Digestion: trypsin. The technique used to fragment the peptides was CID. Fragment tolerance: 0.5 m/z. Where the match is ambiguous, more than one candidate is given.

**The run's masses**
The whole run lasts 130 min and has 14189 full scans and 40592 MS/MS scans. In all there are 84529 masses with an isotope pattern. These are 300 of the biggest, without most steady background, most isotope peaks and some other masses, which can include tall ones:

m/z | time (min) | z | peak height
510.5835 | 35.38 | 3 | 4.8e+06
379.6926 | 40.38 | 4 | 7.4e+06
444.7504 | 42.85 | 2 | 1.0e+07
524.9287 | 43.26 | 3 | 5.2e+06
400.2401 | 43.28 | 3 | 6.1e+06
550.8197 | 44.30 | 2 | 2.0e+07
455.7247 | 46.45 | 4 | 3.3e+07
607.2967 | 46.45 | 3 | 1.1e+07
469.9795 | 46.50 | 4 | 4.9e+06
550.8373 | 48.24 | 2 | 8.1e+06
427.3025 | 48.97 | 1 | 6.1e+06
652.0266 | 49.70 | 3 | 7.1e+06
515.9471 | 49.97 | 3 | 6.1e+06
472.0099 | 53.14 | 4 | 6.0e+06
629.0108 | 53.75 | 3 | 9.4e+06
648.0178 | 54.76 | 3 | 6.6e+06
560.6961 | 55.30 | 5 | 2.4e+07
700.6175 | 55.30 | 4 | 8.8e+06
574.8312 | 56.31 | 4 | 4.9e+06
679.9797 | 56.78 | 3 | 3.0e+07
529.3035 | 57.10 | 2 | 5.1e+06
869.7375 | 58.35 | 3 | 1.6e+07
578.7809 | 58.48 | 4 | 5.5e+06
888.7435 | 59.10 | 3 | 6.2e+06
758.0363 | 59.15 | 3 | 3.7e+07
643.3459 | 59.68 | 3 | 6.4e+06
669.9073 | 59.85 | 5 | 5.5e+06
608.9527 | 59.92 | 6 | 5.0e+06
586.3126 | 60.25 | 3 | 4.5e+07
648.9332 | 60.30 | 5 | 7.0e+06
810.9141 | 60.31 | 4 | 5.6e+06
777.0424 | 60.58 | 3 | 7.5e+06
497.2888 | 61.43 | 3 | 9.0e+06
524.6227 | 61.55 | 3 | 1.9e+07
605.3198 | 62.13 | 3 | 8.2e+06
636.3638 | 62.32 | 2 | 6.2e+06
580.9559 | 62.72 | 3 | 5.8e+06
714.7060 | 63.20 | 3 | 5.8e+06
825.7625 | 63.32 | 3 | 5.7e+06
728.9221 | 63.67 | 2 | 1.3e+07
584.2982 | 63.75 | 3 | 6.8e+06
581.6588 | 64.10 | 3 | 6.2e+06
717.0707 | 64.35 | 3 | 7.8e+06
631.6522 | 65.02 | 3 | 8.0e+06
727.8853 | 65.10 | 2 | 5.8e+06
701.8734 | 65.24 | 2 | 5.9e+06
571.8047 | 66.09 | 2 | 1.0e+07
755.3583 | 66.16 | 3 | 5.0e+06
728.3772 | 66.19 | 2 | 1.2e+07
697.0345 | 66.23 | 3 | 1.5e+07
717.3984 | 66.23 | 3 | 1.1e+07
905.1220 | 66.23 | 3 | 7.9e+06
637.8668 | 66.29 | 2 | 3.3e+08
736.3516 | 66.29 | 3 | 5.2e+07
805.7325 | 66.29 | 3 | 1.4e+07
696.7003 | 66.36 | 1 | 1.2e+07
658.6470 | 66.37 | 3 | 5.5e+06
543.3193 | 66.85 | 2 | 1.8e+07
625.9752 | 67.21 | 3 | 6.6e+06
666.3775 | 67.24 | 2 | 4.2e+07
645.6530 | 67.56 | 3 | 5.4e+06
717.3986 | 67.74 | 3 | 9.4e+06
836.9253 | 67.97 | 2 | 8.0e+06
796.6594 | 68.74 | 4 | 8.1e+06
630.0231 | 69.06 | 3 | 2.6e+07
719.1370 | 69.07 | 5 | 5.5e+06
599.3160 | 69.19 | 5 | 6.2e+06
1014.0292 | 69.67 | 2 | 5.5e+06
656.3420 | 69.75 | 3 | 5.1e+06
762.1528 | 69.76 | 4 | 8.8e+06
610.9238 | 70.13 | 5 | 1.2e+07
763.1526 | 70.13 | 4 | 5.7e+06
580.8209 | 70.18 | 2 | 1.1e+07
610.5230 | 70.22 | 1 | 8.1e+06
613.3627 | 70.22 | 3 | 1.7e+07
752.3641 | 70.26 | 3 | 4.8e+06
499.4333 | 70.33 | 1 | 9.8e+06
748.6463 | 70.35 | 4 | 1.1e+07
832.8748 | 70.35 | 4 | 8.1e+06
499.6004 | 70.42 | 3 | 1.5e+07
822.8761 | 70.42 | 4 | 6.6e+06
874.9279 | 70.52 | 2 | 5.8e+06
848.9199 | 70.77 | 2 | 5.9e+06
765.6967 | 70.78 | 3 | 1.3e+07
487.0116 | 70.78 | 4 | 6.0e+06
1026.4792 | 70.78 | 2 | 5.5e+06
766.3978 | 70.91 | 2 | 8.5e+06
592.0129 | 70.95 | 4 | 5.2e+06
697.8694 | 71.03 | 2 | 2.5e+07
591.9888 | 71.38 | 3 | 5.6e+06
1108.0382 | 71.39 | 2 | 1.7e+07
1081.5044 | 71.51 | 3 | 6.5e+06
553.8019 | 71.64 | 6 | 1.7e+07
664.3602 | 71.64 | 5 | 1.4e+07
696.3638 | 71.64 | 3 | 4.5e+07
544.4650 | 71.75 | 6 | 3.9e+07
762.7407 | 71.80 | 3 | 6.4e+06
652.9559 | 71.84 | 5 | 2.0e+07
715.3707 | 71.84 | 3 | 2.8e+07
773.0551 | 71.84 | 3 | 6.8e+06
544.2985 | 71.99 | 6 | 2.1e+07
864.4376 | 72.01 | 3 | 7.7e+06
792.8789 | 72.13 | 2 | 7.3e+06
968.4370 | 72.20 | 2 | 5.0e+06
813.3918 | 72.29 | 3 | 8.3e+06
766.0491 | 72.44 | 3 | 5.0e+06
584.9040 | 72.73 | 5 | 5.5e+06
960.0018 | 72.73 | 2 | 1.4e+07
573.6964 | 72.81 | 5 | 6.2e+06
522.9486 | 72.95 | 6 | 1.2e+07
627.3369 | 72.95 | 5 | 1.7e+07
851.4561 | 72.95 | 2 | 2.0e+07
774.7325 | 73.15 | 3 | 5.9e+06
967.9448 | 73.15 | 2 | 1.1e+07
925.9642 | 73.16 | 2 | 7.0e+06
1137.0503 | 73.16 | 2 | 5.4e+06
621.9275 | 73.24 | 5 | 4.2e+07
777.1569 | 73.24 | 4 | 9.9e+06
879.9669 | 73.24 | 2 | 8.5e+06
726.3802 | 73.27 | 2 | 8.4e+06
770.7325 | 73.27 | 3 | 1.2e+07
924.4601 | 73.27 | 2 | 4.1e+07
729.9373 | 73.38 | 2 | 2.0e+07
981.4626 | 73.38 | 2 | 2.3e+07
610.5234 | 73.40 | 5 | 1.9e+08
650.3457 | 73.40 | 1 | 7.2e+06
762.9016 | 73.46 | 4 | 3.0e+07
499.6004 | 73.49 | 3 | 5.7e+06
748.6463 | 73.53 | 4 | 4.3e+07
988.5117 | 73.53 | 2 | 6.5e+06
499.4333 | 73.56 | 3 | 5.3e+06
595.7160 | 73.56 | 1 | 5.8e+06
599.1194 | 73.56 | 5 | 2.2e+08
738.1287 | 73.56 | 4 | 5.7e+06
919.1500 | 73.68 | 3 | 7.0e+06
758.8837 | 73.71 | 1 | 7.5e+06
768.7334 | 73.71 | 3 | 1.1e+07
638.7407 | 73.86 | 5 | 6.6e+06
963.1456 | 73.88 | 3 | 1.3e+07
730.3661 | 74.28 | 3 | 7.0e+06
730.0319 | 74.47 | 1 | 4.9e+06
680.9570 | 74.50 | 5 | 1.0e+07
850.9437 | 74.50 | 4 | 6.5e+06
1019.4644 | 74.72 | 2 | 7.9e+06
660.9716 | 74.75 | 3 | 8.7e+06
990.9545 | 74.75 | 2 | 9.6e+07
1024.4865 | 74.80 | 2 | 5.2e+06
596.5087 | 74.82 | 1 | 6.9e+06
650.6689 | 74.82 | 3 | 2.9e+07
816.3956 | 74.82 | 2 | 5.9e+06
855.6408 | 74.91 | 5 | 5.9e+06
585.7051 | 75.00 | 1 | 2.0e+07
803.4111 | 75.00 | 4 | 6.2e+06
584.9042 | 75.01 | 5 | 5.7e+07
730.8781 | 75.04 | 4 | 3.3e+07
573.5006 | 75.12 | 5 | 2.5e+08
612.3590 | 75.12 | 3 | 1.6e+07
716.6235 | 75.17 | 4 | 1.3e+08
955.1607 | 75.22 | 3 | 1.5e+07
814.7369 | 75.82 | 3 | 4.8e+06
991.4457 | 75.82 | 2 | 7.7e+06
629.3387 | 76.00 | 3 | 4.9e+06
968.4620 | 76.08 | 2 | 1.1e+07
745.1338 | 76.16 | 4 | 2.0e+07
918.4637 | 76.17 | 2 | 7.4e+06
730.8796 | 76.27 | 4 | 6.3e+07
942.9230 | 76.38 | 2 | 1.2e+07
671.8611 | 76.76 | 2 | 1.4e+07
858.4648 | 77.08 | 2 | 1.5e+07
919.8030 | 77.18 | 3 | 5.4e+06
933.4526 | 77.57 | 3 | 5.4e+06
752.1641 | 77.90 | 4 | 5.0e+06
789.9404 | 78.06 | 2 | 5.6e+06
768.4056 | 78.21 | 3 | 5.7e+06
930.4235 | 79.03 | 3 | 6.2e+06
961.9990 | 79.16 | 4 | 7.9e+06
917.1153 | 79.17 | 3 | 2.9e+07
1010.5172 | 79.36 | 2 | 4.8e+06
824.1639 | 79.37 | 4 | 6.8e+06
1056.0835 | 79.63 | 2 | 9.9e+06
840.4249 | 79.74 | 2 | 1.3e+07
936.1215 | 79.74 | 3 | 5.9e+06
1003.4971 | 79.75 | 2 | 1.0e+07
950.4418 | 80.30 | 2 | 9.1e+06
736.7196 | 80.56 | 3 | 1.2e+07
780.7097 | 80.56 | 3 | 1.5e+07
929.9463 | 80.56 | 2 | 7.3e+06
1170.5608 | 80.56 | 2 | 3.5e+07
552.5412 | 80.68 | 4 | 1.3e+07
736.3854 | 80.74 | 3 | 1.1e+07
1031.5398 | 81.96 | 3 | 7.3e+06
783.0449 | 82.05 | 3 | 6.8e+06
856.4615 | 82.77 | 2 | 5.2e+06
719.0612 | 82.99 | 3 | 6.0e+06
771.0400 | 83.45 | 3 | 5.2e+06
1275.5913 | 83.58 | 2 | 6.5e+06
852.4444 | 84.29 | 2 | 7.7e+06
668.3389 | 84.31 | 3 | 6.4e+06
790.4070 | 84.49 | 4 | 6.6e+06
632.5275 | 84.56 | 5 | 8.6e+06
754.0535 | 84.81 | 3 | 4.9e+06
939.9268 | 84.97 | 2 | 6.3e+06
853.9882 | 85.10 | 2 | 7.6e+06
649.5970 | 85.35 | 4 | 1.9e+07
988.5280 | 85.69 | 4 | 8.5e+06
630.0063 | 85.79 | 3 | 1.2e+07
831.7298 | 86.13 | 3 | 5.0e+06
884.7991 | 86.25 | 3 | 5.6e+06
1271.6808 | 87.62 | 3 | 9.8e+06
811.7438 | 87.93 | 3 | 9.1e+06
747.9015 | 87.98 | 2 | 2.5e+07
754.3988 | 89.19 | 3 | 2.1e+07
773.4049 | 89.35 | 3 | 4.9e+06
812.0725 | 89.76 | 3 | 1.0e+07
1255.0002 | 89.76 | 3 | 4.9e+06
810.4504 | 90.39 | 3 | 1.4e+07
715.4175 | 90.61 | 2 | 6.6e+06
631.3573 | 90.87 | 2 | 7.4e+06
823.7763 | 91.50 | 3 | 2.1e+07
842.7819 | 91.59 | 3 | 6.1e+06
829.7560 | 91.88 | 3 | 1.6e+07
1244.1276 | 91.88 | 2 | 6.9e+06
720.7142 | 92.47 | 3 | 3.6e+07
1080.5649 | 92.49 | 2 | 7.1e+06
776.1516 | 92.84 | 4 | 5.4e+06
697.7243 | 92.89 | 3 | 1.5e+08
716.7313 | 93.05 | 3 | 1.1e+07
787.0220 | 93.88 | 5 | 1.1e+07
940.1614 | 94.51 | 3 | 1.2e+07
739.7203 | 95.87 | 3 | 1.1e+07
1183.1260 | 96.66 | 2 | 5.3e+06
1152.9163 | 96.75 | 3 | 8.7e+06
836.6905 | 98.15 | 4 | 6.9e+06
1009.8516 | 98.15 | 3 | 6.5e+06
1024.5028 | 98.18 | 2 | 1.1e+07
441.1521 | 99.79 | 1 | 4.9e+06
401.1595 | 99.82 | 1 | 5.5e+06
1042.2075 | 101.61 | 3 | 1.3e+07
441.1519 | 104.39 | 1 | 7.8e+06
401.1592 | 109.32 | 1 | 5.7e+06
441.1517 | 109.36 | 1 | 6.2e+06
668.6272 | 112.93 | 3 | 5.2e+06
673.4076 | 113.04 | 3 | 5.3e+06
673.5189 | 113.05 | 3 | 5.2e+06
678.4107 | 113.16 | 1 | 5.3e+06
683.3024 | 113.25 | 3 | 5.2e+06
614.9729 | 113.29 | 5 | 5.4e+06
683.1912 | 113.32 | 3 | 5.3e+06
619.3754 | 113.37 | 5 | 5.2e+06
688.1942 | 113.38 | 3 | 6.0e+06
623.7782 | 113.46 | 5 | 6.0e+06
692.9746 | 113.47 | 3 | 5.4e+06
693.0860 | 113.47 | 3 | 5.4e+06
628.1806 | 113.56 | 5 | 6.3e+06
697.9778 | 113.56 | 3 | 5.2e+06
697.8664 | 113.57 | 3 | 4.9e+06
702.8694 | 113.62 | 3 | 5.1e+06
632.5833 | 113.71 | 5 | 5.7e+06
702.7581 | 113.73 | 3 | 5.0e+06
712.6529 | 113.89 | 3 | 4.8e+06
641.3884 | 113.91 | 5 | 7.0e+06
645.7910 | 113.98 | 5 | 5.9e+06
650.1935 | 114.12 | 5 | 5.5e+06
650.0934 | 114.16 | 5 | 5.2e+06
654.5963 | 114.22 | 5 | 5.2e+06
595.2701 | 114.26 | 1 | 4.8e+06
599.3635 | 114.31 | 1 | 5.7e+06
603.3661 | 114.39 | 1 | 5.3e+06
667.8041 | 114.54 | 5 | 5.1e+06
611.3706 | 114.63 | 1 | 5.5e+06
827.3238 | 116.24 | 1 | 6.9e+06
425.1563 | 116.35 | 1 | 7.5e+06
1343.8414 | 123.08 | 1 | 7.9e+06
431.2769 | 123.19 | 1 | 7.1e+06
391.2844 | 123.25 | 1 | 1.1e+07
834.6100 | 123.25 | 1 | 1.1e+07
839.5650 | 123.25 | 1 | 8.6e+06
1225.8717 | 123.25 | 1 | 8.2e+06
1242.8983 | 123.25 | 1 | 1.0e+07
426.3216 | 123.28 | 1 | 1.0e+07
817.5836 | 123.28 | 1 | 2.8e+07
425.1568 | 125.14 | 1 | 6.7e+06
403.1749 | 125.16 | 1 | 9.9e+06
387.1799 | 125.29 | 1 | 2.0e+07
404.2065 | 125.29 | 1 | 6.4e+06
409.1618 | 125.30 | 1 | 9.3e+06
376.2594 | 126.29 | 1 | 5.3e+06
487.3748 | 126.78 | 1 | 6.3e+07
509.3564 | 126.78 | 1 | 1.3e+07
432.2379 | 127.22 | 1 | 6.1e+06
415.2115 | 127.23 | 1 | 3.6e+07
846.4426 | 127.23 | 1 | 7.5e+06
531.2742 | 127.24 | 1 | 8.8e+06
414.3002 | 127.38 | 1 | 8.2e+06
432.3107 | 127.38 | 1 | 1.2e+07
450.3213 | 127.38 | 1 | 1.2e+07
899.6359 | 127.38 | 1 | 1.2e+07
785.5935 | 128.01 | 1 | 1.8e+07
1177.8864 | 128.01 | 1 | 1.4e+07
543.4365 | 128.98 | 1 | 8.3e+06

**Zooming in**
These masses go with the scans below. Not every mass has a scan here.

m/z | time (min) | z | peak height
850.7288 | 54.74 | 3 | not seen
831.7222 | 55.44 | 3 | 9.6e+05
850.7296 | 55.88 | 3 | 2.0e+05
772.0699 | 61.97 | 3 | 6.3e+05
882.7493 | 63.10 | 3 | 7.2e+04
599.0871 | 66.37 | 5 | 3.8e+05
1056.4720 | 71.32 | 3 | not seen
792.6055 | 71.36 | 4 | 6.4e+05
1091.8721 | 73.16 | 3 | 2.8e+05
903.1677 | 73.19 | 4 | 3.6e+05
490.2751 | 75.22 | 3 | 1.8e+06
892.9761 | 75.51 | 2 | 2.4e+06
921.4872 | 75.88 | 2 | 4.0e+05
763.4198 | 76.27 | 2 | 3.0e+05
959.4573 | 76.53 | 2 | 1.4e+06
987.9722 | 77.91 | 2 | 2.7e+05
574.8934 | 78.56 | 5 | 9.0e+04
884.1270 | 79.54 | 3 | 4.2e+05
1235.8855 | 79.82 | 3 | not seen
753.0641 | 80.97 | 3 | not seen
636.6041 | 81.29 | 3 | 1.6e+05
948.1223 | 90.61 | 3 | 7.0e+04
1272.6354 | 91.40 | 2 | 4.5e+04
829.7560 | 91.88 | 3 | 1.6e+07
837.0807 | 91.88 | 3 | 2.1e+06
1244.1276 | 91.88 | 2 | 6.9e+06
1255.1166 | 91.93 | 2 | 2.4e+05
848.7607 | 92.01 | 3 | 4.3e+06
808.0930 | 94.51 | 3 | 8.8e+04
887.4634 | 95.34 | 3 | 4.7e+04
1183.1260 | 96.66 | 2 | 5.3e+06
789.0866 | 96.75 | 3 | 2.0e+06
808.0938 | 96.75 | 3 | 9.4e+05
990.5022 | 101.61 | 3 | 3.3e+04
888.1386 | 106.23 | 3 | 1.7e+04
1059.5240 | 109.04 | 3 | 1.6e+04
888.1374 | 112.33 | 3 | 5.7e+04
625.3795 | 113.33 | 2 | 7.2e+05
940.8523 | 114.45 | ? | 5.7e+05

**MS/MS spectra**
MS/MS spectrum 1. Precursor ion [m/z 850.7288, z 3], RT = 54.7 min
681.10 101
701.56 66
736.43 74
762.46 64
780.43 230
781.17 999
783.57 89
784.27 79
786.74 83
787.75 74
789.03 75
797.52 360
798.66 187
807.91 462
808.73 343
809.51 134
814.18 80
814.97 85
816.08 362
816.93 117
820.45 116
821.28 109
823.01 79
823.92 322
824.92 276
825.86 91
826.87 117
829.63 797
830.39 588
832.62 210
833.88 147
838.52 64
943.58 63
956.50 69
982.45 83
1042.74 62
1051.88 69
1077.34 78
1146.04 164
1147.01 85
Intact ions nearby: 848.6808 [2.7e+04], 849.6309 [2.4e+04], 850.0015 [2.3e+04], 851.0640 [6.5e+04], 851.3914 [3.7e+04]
Peptide: no confident match

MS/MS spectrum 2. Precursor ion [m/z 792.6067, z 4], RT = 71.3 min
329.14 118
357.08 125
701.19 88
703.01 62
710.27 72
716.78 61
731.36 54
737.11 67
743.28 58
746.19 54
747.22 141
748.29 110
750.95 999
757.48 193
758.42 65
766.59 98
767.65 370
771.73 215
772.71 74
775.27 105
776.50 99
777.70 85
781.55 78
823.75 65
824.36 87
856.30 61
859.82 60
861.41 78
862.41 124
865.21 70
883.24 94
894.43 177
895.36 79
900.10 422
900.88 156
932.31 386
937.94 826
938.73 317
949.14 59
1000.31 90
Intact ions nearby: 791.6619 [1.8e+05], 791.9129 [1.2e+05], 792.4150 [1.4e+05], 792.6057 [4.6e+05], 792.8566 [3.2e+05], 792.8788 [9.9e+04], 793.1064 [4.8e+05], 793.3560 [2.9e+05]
Peptide: unassigned

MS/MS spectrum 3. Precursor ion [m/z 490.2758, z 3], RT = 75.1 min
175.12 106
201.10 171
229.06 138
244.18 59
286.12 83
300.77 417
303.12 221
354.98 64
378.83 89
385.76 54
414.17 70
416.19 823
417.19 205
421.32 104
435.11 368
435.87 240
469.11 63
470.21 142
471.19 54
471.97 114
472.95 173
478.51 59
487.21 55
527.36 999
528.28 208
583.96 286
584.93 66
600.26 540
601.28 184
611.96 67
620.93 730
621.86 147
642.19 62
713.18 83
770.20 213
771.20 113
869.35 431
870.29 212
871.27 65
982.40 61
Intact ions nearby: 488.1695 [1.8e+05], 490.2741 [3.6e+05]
Peptide: DLGQDLAGVIAIQR
Certainty: 0.99
Fragment annotation: 527.36 b11^2+ | 416.19 y3 | 620.93 y12^2+ | 600.26 y5 | 869.35 b9 | 300.77 y5^2+ | 435.11 b9^2+ | 583.96 b12^2+ or y11-17^2+ | 303.12 y2 | 770.20 b8 | 870.29 b9 isotope | 417.19 y3 isotope | 601.28 y5 isotope | 201.10 a2 | 470.21 y4-17 | 229.06 b2 | 771.20 b8 isotope | 175.12 y1 | 378.83 y7^2+ | 286.12 b3 or y2-17 | 713.18 b7 | 611.96 y12-18^2+ | 642.19 b6 | 982.40 b10 | 244.18 y4^2+ | 487.21 y4 | 471.19 y4-17 isotope | 385.76 b8^2+

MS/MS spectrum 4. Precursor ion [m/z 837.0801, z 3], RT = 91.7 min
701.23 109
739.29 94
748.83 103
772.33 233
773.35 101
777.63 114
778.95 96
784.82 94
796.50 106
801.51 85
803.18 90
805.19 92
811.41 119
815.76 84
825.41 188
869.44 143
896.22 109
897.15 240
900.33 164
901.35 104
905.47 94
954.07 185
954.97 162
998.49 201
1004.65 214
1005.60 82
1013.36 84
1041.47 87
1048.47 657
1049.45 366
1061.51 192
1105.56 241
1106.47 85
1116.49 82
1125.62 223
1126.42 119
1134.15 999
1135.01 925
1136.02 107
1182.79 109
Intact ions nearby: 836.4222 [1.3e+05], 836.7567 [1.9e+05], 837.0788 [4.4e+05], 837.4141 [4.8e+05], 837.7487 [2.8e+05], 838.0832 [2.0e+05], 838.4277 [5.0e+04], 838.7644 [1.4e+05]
Peptide: LEGDSTDLSDQIAELQAQIAELK with a sodium ion in place of a proton (+21.982 Da); the site is not settled
Certainty: 0.90
Fragment annotation: 1134.15 y21^2+ | 1048.47 y19^2+ | 1105.56 y20^2+ | 772.33 y7 | 1004.65 y18^2+ | 954.07 y17^2+ | 900.33 y8 | 869.44 b16^2+ | 701.23 y6 | 796.50 y14^2+ or b15-18^2+ | 901.35 y8 isotope | 748.83 b14^2+ | 773.35 y7 isotope | 805.19 b15^2+ | 1013.36 y9

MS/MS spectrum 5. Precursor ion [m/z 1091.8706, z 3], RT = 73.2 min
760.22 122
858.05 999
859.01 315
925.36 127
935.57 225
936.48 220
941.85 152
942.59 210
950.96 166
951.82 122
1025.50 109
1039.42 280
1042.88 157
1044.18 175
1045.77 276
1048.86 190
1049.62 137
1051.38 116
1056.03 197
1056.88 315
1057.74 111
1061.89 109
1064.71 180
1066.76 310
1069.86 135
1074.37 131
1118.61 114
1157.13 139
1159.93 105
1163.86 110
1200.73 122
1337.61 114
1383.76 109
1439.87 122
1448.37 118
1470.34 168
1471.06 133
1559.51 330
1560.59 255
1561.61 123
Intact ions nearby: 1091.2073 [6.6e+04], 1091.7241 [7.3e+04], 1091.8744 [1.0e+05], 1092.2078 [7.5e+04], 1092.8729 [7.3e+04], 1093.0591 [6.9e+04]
Peptide: (+57.02)-ANQAIQMAC(+57.02)QSLGEPGC(+57.02)TQAQVLSAATIVAK
Certainty: 0.30
Fragment annotation: 858.05 y17^2+ | 1559.51 b14 | 1470.34 b28-18^2+ | 950.96 y19^2+ | 760.22 y8

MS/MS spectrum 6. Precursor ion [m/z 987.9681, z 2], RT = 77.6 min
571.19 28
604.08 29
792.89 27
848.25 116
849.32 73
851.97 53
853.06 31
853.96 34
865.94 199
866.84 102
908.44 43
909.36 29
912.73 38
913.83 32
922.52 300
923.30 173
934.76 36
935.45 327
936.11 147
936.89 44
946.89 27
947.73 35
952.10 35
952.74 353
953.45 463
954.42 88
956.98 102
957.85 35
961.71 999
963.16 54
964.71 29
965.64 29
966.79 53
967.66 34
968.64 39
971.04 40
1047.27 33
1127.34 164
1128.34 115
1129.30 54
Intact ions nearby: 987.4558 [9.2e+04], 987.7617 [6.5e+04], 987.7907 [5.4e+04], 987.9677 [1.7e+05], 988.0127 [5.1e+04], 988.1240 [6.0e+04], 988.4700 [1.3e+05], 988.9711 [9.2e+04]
Peptide: (+57.02)-ILTEQNQDQPEDDFII
Certainty: 0.30
Fragment annotation: 1127.34 b9 | 848.25 y7 | 1128.34 b9 isotope | 849.32 y7 isotope

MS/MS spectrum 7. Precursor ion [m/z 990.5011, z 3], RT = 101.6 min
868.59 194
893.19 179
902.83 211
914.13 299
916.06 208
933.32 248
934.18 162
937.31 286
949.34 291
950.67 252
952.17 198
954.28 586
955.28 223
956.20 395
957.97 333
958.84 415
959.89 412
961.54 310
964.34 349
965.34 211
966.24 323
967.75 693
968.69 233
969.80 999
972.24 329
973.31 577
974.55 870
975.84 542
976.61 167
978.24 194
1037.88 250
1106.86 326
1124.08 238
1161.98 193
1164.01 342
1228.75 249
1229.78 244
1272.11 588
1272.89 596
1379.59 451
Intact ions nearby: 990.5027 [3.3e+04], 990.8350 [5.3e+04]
Peptide: unidentified

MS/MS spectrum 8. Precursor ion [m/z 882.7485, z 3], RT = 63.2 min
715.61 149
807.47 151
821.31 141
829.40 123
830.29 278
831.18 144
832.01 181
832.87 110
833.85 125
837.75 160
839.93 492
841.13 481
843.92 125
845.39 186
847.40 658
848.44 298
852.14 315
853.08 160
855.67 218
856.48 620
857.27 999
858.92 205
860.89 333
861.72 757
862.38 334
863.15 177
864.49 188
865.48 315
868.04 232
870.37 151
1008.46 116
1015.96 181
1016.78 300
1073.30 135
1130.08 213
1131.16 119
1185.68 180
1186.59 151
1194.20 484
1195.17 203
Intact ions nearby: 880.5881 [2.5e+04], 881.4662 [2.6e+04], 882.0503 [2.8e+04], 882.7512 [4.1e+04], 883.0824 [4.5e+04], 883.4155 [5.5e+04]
Peptide: MQQNIQELEEQLEE(+57.02)EESARQK
Certainty: 0.10
Lower-ranked matches: MQQNIQELE(+57.02)EQLEEEESARQK 0.05; MQQNIQELEE(+57.02)QLEEEESARQK 0.05; MQQNIQELEEQLE(+57.02)EEESARQK 0.05
The site of the modification is ambiguous.
Fragment annotation for the first candidate: 847.40 y7 | 1194.20 y19^2+ | 1016.78 y16^2+ | 848.44 y7 isotope | 1130.08 y18^2+ | 807.47 b13^2+ | 1073.30 y17^2+ or b17^2+ | 829.40 y7-18

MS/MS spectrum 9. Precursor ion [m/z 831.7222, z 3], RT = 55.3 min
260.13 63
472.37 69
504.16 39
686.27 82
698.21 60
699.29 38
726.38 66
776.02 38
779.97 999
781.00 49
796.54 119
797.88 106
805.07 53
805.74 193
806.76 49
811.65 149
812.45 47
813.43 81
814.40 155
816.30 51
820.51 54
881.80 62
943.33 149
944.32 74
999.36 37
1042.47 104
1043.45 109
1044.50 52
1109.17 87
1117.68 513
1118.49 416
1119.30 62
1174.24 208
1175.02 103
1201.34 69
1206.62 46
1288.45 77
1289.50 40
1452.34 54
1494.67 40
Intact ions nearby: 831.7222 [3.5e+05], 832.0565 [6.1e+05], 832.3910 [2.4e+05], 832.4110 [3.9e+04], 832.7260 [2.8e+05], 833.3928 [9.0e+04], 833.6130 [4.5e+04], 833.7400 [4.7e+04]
Peptide: RVSETLQEVYSSDWDGHEDLK
Certainty: 0.99
Fragment annotation: 779.97 y20^3+ | 1117.68 b19^2+ | 1174.24 b20^2+ | 814.40 b7 | 943.33 b8 | 1042.47 b9 | 1109.17 b19-17^2+ | 686.27 b6 | 813.43 y7 | 1288.45 y11 | 944.32 b8 isotope | 1201.34 y10 | 726.38 y12^2+ | 260.13 y2 | 698.21 y6 | 1289.50 y11 isotope | 1494.67 b13 | 504.16 y4 | 776.02 y13^2+ | 999.36 y8

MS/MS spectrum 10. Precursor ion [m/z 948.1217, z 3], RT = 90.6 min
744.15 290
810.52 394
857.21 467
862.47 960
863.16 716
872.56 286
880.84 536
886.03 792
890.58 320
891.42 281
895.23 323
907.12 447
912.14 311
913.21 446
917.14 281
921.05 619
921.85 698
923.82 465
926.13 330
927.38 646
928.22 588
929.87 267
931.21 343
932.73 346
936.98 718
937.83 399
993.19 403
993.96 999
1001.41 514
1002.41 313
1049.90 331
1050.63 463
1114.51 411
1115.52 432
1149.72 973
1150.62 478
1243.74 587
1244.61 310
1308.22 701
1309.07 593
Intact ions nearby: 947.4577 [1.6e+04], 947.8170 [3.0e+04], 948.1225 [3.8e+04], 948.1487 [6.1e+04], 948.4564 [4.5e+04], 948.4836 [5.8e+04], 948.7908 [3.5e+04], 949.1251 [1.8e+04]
Peptide: (+57.02)-GIEEEEILPGFILC(+57.02)DLNNLC(+57.02)HSGR
Certainty: 0.30
Fragment annotation: 993.96 y17^2+ | 936.98 y16^2+ | 1308.22 y22^2+ | 1243.74 y21^2+ | 1114.51 y19^2+ or b19^2+ | 1049.90 y18^2+ | 744.15 b6 | 872.56 y22^3+

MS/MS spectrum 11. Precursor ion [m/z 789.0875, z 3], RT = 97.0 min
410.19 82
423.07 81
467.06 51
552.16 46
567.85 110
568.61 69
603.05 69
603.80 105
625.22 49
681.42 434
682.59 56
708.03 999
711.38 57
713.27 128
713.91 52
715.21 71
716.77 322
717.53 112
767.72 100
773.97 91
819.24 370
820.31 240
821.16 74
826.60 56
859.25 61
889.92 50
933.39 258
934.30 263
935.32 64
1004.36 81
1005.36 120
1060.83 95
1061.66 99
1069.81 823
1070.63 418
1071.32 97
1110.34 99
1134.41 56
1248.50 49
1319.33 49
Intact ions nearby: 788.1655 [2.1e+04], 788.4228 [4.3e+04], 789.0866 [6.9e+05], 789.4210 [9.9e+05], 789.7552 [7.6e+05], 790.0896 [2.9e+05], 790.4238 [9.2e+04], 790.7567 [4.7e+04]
Peptide: GAVPYVQAFDSLLANPVAEYLK
Certainty: 0.90
Fragment annotation: 708.03 b14-18^2+ or y13-18^2+ | 1069.81 y19^2+ | 681.42 b13^2+ | 819.24 y7 | 716.77 y13^2+ or b14^2+ | 933.39 y8 | 820.31 y7 isotope | 773.97 b15^2+ | 410.19 y7^2+ | 423.07 y3 | 1004.36 y9 | 715.21 b7 | 889.92 y16^2+ | 1248.50 b12 | 552.16 y4

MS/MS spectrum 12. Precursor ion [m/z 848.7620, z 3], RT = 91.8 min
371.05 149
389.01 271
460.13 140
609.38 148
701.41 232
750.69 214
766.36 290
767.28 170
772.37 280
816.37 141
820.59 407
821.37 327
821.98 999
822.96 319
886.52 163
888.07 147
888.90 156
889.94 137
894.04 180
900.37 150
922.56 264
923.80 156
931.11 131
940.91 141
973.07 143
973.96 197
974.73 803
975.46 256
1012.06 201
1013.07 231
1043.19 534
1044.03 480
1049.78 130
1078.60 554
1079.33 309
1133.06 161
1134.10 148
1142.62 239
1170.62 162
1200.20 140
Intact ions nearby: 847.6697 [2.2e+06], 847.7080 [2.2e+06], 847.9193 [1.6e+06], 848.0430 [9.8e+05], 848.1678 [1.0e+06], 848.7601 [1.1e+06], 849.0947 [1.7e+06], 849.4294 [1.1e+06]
Peptide: (+57.02)-LEGDSTDLSDQIAELQAQIAELK
Certainty: 0.30
Fragment annotation: 1078.60 b20^2+ | 1043.19 b19^2+ | 766.36 b14^2+ | 772.37 y7 | 389.01 y3 | 922.56 b17^2+ | 975.46 b9 | 1142.62 y10 | 701.41 y6 | 900.37 y8 | 460.13 y4

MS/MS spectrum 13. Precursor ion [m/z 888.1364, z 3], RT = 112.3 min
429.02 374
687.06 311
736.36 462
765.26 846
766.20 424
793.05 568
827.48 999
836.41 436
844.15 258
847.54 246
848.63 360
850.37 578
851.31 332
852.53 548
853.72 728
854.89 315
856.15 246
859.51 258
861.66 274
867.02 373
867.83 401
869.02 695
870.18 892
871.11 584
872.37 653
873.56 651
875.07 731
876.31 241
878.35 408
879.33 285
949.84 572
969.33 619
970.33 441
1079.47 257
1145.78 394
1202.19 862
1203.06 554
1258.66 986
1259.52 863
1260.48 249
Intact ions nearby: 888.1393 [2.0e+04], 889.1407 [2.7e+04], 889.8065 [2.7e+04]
Peptide: (+57.02)-IEKELEAVC(+57.02)QDVLSLLDNYLIK
Certainty: 0.65
Fragment annotation: 1258.66 b21^2+ | 870.18 b7 | 1202.19 b20^2+ | 765.26 y6 | 969.33 b8 | 871.11 b7 isotope | 949.84 b16^2+ | 793.05 b13^2+ | 736.36 b12^2+ | 970.33 b8 isotope | 836.41 b14^2+ | 766.20 y6 isotope | 878.35 y7 | 1145.78 b19^2+ | 687.06 b11^2+ | 879.33 y7 isotope | 847.54 y14^2+

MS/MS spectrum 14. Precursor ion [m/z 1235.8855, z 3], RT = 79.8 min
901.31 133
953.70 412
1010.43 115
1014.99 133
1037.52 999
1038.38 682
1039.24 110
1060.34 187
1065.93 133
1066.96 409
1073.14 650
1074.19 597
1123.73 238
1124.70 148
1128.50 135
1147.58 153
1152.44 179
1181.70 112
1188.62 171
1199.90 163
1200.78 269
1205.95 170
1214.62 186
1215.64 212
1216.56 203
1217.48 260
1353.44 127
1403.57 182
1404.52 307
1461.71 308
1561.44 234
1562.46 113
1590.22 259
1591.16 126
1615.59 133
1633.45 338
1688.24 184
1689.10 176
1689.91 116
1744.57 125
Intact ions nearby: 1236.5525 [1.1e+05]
Peptide: (+57.02)-GNDAIQC(+57.02)ADSGQWTAPAPFC(+57.02)EALQC(+57.02)PEFPVPSK
Certainty: 0.35
Fragment annotation: 1037.52 y18^2+ | 1073.14 y19^2+ | 953.70 y16^2+ | 1123.73 y20^2+ | 1561.44 b14 | 1060.34 y9 | 1688.24 b30^2+ | 1403.57 b25^2+ | 1188.62 y10 | 901.31 b17^2+ | 1615.59 b15-17 | 1562.46 b14 isotope

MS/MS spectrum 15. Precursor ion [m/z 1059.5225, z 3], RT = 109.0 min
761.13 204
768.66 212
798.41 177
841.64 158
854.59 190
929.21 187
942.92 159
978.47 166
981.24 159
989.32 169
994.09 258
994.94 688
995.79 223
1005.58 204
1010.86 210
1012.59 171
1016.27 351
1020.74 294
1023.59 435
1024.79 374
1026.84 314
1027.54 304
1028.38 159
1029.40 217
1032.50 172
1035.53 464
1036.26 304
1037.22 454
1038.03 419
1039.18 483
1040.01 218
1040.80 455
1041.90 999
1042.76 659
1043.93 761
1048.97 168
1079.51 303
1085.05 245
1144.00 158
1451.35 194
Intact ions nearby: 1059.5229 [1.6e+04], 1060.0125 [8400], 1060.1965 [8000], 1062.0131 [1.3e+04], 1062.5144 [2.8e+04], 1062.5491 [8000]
Peptide: none found

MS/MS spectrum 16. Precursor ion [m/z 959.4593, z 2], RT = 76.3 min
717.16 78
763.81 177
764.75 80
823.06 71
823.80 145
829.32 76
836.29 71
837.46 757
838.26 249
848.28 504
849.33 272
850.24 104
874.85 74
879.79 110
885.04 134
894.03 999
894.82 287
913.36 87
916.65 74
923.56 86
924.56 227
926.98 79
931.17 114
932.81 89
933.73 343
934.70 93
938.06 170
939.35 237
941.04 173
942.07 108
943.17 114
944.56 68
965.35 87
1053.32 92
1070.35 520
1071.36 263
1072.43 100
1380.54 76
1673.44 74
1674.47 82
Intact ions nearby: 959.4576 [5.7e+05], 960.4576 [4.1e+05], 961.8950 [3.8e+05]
Peptide: ILTEQNQDQPEDDFII
Certainty: 0.60
Fragment annotation: 1070.35 b9 | 848.28 y7 | 849.33 y7 isotope | 1071.36 b9 isotope | 1053.32 b9-17

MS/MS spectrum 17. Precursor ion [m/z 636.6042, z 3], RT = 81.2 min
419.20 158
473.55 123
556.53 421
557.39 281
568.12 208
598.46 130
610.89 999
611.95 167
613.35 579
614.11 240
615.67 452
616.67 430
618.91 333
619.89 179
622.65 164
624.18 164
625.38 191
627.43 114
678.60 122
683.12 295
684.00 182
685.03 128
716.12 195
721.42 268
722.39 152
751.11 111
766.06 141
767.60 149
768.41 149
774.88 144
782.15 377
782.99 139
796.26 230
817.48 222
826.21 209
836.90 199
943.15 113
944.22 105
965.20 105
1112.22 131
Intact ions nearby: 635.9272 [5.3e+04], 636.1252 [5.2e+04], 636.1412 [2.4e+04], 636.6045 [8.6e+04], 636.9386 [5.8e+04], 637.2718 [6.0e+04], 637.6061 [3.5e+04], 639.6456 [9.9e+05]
Peptide: (+57.02)-TVMDDFAQFLDTC(+57.02)C(+57.02)K
Certainty: 0.60
Lower-ranked matches: TVM(+57.02)DDFAQFLDTC(+57.02)C(+57.02)K 0.05
The site of the modification is ambiguous.
Fragment annotation for the first candidate: 613.35 b10^2+ | 556.53 b9^2+ | 683.12 y5 | 721.42 b12^2+ | 796.26 y6 | 826.21 y13^2+ | 568.12 y4 | 419.20 b7^2+ | 766.06 b6 | 1112.22 b9 | 943.15 y7 | 965.20 b8

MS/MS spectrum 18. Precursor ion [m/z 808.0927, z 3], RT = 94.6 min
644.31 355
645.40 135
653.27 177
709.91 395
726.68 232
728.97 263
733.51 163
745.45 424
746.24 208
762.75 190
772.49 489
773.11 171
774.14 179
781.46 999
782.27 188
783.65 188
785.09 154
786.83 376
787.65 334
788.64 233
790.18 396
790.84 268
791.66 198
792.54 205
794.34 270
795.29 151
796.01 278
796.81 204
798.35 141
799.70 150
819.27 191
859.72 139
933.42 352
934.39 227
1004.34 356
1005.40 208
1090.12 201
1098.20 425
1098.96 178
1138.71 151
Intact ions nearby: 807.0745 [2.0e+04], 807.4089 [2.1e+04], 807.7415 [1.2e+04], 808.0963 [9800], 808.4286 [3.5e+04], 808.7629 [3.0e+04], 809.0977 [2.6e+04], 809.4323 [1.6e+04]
Peptide: (+57.02)-GAVPYVQAFDSLLANPVAEYLK
Certainty: 0.40
Fragment annotation: 772.49 b7 | 745.45 b14^2+ | 790.18 y14^2+ | 709.91 b13^2+ | 1004.34 y9 | 644.31 b6 | 933.42 y8 | 934.39 y8 isotope | 1005.40 y9 isotope | 819.27 y7 | 653.27 b12^2+ | 1138.71 b21^2+ | 645.40 b6 isotope

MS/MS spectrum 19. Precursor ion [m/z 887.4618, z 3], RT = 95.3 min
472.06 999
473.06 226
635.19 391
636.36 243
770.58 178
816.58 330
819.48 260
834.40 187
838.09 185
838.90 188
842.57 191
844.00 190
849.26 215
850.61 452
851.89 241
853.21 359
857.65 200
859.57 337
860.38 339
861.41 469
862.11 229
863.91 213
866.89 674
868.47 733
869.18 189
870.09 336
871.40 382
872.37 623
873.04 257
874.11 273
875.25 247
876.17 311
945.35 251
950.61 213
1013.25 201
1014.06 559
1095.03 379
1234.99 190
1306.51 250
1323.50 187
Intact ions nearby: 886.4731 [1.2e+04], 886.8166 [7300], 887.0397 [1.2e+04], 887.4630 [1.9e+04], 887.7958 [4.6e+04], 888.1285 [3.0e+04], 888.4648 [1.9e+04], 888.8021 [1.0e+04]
Peptide: (+57.02)-QLDALAQQIATLC(+57.02)ATLQEYPSIR
Certainty: 0.35
Fragment annotation: 472.06 y4 | 868.47 y15^2+ | 635.19 y5 | 1095.03 b19^2+ | 876.17 b16-18^2+ | 819.48 b15-18^2+ | 473.06 y4 isotope | 1323.50 b12

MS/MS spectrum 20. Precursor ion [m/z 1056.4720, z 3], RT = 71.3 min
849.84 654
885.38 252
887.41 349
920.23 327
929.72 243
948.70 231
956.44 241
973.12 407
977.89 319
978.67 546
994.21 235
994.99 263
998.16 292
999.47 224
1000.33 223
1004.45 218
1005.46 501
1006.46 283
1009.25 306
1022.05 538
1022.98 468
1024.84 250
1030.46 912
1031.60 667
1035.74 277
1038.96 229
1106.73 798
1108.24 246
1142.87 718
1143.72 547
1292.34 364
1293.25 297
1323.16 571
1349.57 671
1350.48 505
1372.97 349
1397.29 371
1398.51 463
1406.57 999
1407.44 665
Peptide: (+57.02)-LWLDNTENDLNQGDDHGFSPLHWAC(+57.02)R
Certainty: 0.30
Fragment annotation: 1406.57 y24^2+ | 1349.57 y23^2+ | 1005.46 y17^2+ | 1292.34 y22^2+ | 998.16 b17^2+

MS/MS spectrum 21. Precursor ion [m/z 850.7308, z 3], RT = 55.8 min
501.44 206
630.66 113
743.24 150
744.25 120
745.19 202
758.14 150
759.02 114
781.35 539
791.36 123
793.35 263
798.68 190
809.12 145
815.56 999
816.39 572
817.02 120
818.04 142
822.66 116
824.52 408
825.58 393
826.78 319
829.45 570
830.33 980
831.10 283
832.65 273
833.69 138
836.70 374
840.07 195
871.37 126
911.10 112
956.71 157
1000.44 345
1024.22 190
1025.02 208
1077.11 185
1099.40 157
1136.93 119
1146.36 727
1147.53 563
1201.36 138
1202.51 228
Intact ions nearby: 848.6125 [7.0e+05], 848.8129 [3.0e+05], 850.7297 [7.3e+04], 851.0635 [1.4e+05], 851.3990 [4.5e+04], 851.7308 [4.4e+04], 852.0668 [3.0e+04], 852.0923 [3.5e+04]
Relative to scan 9, this peptide measures about 57.03 Da heavier. Recurring here: scan 9's y10. Shifted by that mass, divided by the ion's charge: scan 9's b6 to 743.24, b7 to 871.37, b8 to 1000.44, b9 to 1099.40, b19^2+ to 1146.36.
Peptide: (+57.02)-RVSETLQEVYSSDWDGHEDLK
Certainty: 0.70
Fragment annotation: 1146.36 b19^2+ | 1000.44 b8 | 1202.51 b20^2+ | 1024.22 b17^2+ | 1099.40 b9 | 743.24 b6 | 1201.36 y10 | 871.37 b7

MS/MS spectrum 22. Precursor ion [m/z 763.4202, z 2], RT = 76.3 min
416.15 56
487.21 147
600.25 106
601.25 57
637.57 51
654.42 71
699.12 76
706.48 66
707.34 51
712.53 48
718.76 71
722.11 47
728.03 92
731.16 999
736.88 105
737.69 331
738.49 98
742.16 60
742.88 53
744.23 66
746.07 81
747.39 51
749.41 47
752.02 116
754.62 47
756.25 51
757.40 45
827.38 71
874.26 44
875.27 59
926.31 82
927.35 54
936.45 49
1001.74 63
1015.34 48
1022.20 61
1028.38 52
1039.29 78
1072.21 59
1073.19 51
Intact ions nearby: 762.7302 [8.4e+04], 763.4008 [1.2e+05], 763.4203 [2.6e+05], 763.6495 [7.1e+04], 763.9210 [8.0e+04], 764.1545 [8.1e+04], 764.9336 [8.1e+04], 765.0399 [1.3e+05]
Peptide: (+57.02)-DLGQDLAGVIAIQR
Certainty: 0.35
Fragment annotation: 487.21 y4 | 600.25 y5 | 926.31 b9 | 1039.29 b10 | 699.12 b6 | 416.15 y3 | 927.35 b9 isotope | 756.25 y7

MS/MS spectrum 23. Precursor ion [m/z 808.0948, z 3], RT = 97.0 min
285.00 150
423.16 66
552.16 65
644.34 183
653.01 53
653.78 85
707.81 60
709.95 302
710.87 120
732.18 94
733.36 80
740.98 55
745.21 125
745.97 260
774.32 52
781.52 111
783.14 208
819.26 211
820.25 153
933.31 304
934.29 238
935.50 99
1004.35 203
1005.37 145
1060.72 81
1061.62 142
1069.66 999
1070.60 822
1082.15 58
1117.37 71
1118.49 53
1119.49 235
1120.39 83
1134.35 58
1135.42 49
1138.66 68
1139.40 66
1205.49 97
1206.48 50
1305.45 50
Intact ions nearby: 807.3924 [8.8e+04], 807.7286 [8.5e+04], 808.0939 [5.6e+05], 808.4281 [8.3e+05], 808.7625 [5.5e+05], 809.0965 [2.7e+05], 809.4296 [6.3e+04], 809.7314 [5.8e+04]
Peptide: (+57.02)-GAVPYVQAFDSLLANPVAEYLK
Certainty: 0.35
Fragment annotation: 1069.66 y19^2+ | 933.31 y8 | 709.95 b13^2+ | 1119.49 y20^2+ | 819.26 y7 | 1004.35 y9 | 644.34 b12-18^2+ or b6 | 285.00 b3 | 1005.37 y9 isotope | 745.21 b14^2+ | 653.78 b12^2+ | 1117.37 y10 | 1138.66 b21^2+ | 423.16 y3 | 552.16 y4 | 707.81 y13-18^2+ | 1082.15 b20^2+ | 1118.49 y10 isotope | 1305.45 b12

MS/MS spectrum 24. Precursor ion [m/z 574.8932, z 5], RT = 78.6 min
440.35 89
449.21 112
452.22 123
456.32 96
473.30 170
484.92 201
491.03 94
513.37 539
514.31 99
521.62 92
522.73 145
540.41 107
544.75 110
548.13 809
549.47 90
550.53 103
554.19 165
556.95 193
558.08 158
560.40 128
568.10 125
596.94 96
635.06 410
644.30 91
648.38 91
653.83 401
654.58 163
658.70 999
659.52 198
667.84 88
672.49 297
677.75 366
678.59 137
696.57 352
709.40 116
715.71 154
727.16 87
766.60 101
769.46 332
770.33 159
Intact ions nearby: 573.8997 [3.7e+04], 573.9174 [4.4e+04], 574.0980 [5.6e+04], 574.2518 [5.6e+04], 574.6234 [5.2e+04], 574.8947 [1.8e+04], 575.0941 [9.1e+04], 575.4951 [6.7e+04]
Peptide: none found

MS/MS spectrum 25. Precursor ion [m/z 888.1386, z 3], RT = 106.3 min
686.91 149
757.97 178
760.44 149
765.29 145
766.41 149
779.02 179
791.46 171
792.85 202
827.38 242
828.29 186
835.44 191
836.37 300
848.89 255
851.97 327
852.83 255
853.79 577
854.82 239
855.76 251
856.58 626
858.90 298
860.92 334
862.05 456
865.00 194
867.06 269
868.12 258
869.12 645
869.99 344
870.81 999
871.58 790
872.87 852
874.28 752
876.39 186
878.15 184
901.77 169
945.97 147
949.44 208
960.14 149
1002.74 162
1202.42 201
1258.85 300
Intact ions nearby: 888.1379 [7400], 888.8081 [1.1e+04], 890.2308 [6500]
Peptide: (+57.02)-IEKELEAVC(+57.02)QDVLSLLDNYLIK
Certainty: 0.35
Fragment annotation: 836.37 b14^2+ | 1258.85 b21^2+ | 827.38 b14-18^2+ | 949.44 b16^2+ | 792.85 b13^2+ | 1202.42 b20^2+ | 686.91 b11^2+ | 765.29 y6

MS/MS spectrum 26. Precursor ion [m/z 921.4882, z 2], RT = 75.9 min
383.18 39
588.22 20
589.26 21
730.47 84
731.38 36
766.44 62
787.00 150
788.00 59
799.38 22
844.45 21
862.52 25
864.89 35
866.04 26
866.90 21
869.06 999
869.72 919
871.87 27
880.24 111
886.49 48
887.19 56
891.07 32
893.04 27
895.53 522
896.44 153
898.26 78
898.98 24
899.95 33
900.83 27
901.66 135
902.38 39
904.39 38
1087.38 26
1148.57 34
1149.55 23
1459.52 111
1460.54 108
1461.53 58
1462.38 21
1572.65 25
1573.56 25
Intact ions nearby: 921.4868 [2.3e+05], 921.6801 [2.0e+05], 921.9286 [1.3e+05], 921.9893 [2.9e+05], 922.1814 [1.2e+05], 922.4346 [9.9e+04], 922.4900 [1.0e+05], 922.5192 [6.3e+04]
Peptide: (+57.02)-LVLPSGMEELQAQLEK
Certainty: 0.35
Fragment annotation: 787.00 y14^2+ | 1459.52 y13 | 1460.54 y13 isotope | 730.47 y13^2+ | 383.18 b3 | 1087.38 y9 | 1572.65 y14 | 1573.56 y14 isotope | 588.22 y5

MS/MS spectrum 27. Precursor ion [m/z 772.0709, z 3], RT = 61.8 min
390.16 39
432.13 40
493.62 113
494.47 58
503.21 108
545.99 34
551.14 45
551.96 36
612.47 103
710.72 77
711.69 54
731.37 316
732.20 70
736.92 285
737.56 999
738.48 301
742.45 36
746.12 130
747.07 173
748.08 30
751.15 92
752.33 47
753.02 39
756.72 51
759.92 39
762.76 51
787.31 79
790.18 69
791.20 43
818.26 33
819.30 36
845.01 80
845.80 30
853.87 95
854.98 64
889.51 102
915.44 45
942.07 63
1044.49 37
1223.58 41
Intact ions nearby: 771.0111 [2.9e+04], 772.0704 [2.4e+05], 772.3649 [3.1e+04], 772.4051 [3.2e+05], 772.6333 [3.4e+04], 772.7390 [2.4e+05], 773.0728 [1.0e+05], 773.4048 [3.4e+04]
Peptide: (+57.02)-AVVIIIMDTSLDPVDTAADAAR
Certainty: 0.25
Lower-ranked matches: AVVIIIM(+57.02)DTSLDPVDTAADAAR 0.05
The site of the modification is ambiguous.
Fragment annotation for the first candidate: 493.62 y10^2+ | 503.21 y5 | 889.51 y9 | 751.15 y15-17^2+ | 790.18 y8 | 942.07 b18^2+ | 791.20 y8 isotope | 432.13 y4

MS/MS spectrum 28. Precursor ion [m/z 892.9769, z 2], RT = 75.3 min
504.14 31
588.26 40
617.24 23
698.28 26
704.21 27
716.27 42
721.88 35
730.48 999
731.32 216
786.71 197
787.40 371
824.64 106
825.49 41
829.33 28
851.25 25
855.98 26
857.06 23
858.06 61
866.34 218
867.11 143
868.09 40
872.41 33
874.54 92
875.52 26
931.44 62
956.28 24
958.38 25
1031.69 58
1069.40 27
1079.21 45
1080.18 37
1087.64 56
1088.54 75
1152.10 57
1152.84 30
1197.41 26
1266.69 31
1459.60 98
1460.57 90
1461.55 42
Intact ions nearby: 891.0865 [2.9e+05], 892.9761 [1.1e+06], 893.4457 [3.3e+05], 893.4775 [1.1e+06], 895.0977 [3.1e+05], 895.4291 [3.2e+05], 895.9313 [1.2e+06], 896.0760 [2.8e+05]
Peptide: LVLPSGMEELQAQLEK
Certainty: 0.90
Fragment annotation: 730.48 y13^2+ | 787.40 y14^2+ | 1459.60 y13 | 1460.57 y13 isotope | 1087.64 y9 | 716.27 y6 | 588.26 y5 | 829.33 y7 | 1197.41 b11 | 958.38 y8 | 956.28 b9

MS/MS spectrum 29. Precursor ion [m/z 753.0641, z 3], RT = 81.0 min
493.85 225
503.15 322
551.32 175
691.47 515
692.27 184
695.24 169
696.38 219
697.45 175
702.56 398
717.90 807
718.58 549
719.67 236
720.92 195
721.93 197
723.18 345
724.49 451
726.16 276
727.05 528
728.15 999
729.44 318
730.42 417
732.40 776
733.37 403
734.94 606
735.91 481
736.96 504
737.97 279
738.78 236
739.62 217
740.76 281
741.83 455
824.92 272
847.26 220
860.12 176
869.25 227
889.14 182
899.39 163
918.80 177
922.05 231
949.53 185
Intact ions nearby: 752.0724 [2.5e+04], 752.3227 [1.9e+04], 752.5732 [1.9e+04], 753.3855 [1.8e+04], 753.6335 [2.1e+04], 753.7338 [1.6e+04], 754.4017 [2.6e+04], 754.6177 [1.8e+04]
Peptide: AVVIIIMDTSLDPVDTAADAAR
Certainty: 0.90
Fragment annotation: 503.15 y5 | 824.92 y16^2+ | 493.85 y10^2+ | 551.32 y11^2+

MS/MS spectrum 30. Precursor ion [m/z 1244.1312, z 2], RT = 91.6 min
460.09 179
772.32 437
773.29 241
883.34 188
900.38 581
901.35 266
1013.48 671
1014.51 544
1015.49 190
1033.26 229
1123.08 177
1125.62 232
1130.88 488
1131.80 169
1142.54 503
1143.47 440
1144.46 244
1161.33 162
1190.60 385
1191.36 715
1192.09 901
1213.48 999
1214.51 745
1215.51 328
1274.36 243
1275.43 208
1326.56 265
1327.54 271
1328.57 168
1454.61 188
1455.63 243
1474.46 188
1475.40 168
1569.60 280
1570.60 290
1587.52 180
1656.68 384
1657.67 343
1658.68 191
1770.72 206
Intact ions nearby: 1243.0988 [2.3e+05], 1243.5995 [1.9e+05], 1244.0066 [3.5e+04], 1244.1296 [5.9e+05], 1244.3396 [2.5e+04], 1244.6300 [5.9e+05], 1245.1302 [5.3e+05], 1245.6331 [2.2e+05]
Against scan 4, this peptide measures about 21.97 Da lighter. Shared peaks include scan 4's y7, y8 and y9. Moved by the same mass, divided by the ion's charge: that scan's y21^2+ to 1123.08.
Peptide: LEGDSTDLSDQIAELQAQIAELK
Certainty: 0.99
Fragment annotation: 1213.48 y11 | 1214.51 y11 isotope | 1013.48 y9 | 900.38 y8 | 1014.51 y9 isotope | 1142.54 y10 | 1143.47 y10 isotope | 772.32 y7 | 1656.68 y15 | 1657.67 y15 isotope | 1569.60 y14 or b15-18 | 1327.54 b13-18 | 901.35 y8 isotope | 1326.56 y12 | 1274.36 b12 | 773.29 y7 isotope | 1033.26 b10 | 1275.43 b12 isotope | 1454.61 y13 | 883.34 y8-17 | 1474.46 b14 | 1587.52 b15 | 460.09 y4 | 1123.08 y21^2+ | 1328.57 b13-18 isotope | 1475.40 b14 isotope | 1161.33 b11

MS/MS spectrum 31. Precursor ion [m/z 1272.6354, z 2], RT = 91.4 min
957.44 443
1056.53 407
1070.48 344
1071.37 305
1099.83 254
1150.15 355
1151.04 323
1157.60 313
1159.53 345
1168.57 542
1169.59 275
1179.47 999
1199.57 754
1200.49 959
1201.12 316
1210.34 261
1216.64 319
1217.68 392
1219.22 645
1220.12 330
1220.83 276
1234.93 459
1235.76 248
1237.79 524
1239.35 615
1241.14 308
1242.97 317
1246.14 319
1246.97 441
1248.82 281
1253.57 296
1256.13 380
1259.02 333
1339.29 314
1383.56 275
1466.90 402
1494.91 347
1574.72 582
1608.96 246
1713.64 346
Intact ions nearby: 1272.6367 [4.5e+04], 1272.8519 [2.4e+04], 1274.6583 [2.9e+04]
Peptide: LEGDSTDLSDQIAELQAQIAE(+57.02)LK
Certainty: 0.30
Fragment annotation: 1199.57 y10 | 957.44 y8 | 1713.64 y15 | 1070.48 y9 | 1253.57 y11-17 | 1383.56 y12

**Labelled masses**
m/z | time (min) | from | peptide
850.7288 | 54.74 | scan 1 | unassigned
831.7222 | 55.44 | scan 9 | RVSETLQEVYSSDWDGHEDLK
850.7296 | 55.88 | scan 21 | (+57.02)-RVSETLQEVYSSDWDGHEDLK (uncertain)
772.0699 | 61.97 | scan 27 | (+57.02)-AVVIIIMDTSLDPVDTAADAAR (only a guess)
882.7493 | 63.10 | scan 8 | MQQNIQELEEQLEE(+57.02)EESARQK (only a guess)
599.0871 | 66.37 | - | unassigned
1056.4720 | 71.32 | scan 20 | (+57.02)-LWLDNTENDLNQGDDHGFSPLHWAC(+57.02)R (only a guess)
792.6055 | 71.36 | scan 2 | unassigned
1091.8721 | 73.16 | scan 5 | (+57.02)-ANQAIQMAC(+57.02)QSLGEPGC(+57.02)TQAQVLSAATIVAK (only a guess)
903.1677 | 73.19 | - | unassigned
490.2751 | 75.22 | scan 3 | DLGQDLAGVIAIQR
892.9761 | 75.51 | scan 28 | LVLPSGMEELQAQLEK
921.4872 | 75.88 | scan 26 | (+57.02)-LVLPSGMEELQAQLEK (only a guess)
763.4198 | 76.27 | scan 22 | (+57.02)-DLGQDLAGVIAIQR (only a guess)
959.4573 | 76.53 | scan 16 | ILTEQNQDQPEDDFII (uncertain)
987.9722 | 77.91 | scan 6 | (+57.02)-ILTEQNQDQPEDDFII (only a guess)
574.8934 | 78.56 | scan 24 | unassigned
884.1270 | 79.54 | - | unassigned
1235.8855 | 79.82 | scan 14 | (+57.02)-GNDAIQC(+57.02)ADSGQWTAPAPFC(+57.02)EALQC(+57.02)PEFPVPSK (only a guess)
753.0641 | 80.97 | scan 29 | AVVIIIMDTSLDPVDTAADAAR
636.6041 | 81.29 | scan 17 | (+57.02)-TVMDDFAQFLDTC(+57.02)C(+57.02)K (uncertain)
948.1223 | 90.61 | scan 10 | (+57.02)-GIEEEEILPGFILC(+57.02)DLNNLC(+57.02)HSGR (only a guess)
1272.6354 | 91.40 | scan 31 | LEGDSTDLSDQIAELQAQIAE(+57.02)LK (only a guess)
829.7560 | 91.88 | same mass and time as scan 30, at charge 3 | LEGDSTDLSDQIAELQAQIAELK
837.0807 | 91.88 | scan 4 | LEGDSTDLSDQIAELQAQIAELK with a sodium ion in place of a proton (+21.982 Da) (unlocalised)
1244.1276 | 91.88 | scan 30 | LEGDSTDLSDQIAELQAQIAELK
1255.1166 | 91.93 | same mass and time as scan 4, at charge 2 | LEGDSTDLSDQIAELQAQIAELK and a sodium ion in place of a proton (+21.982 Da), position not fixed by the fragments
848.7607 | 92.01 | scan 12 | (+57.02)-LEGDSTDLSDQIAELQAQIAELK (only a guess)
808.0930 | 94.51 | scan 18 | (+57.02)-GAVPYVQAFDSLLANPVAEYLK (only a guess)
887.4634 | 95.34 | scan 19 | (+57.02)-QLDALAQQIATLC(+57.02)ATLQEYPSIR (only a guess)
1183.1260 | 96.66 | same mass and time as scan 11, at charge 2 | GAVPYVQAFDSLLANPVAEYLK
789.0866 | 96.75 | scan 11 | GAVPYVQAFDSLLANPVAEYLK
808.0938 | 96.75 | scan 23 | (+57.02)-GAVPYVQAFDSLLANPVAEYLK (only a guess)
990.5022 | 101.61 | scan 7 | unassigned
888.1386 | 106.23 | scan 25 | (+57.02)-IEKELEAVC(+57.02)QDVLSLLDNYLIK (only a guess)
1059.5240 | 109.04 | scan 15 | unassigned
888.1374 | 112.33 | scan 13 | (+57.02)-IEKELEAVC(+57.02)QDVLSLLDNYLIK (uncertain)
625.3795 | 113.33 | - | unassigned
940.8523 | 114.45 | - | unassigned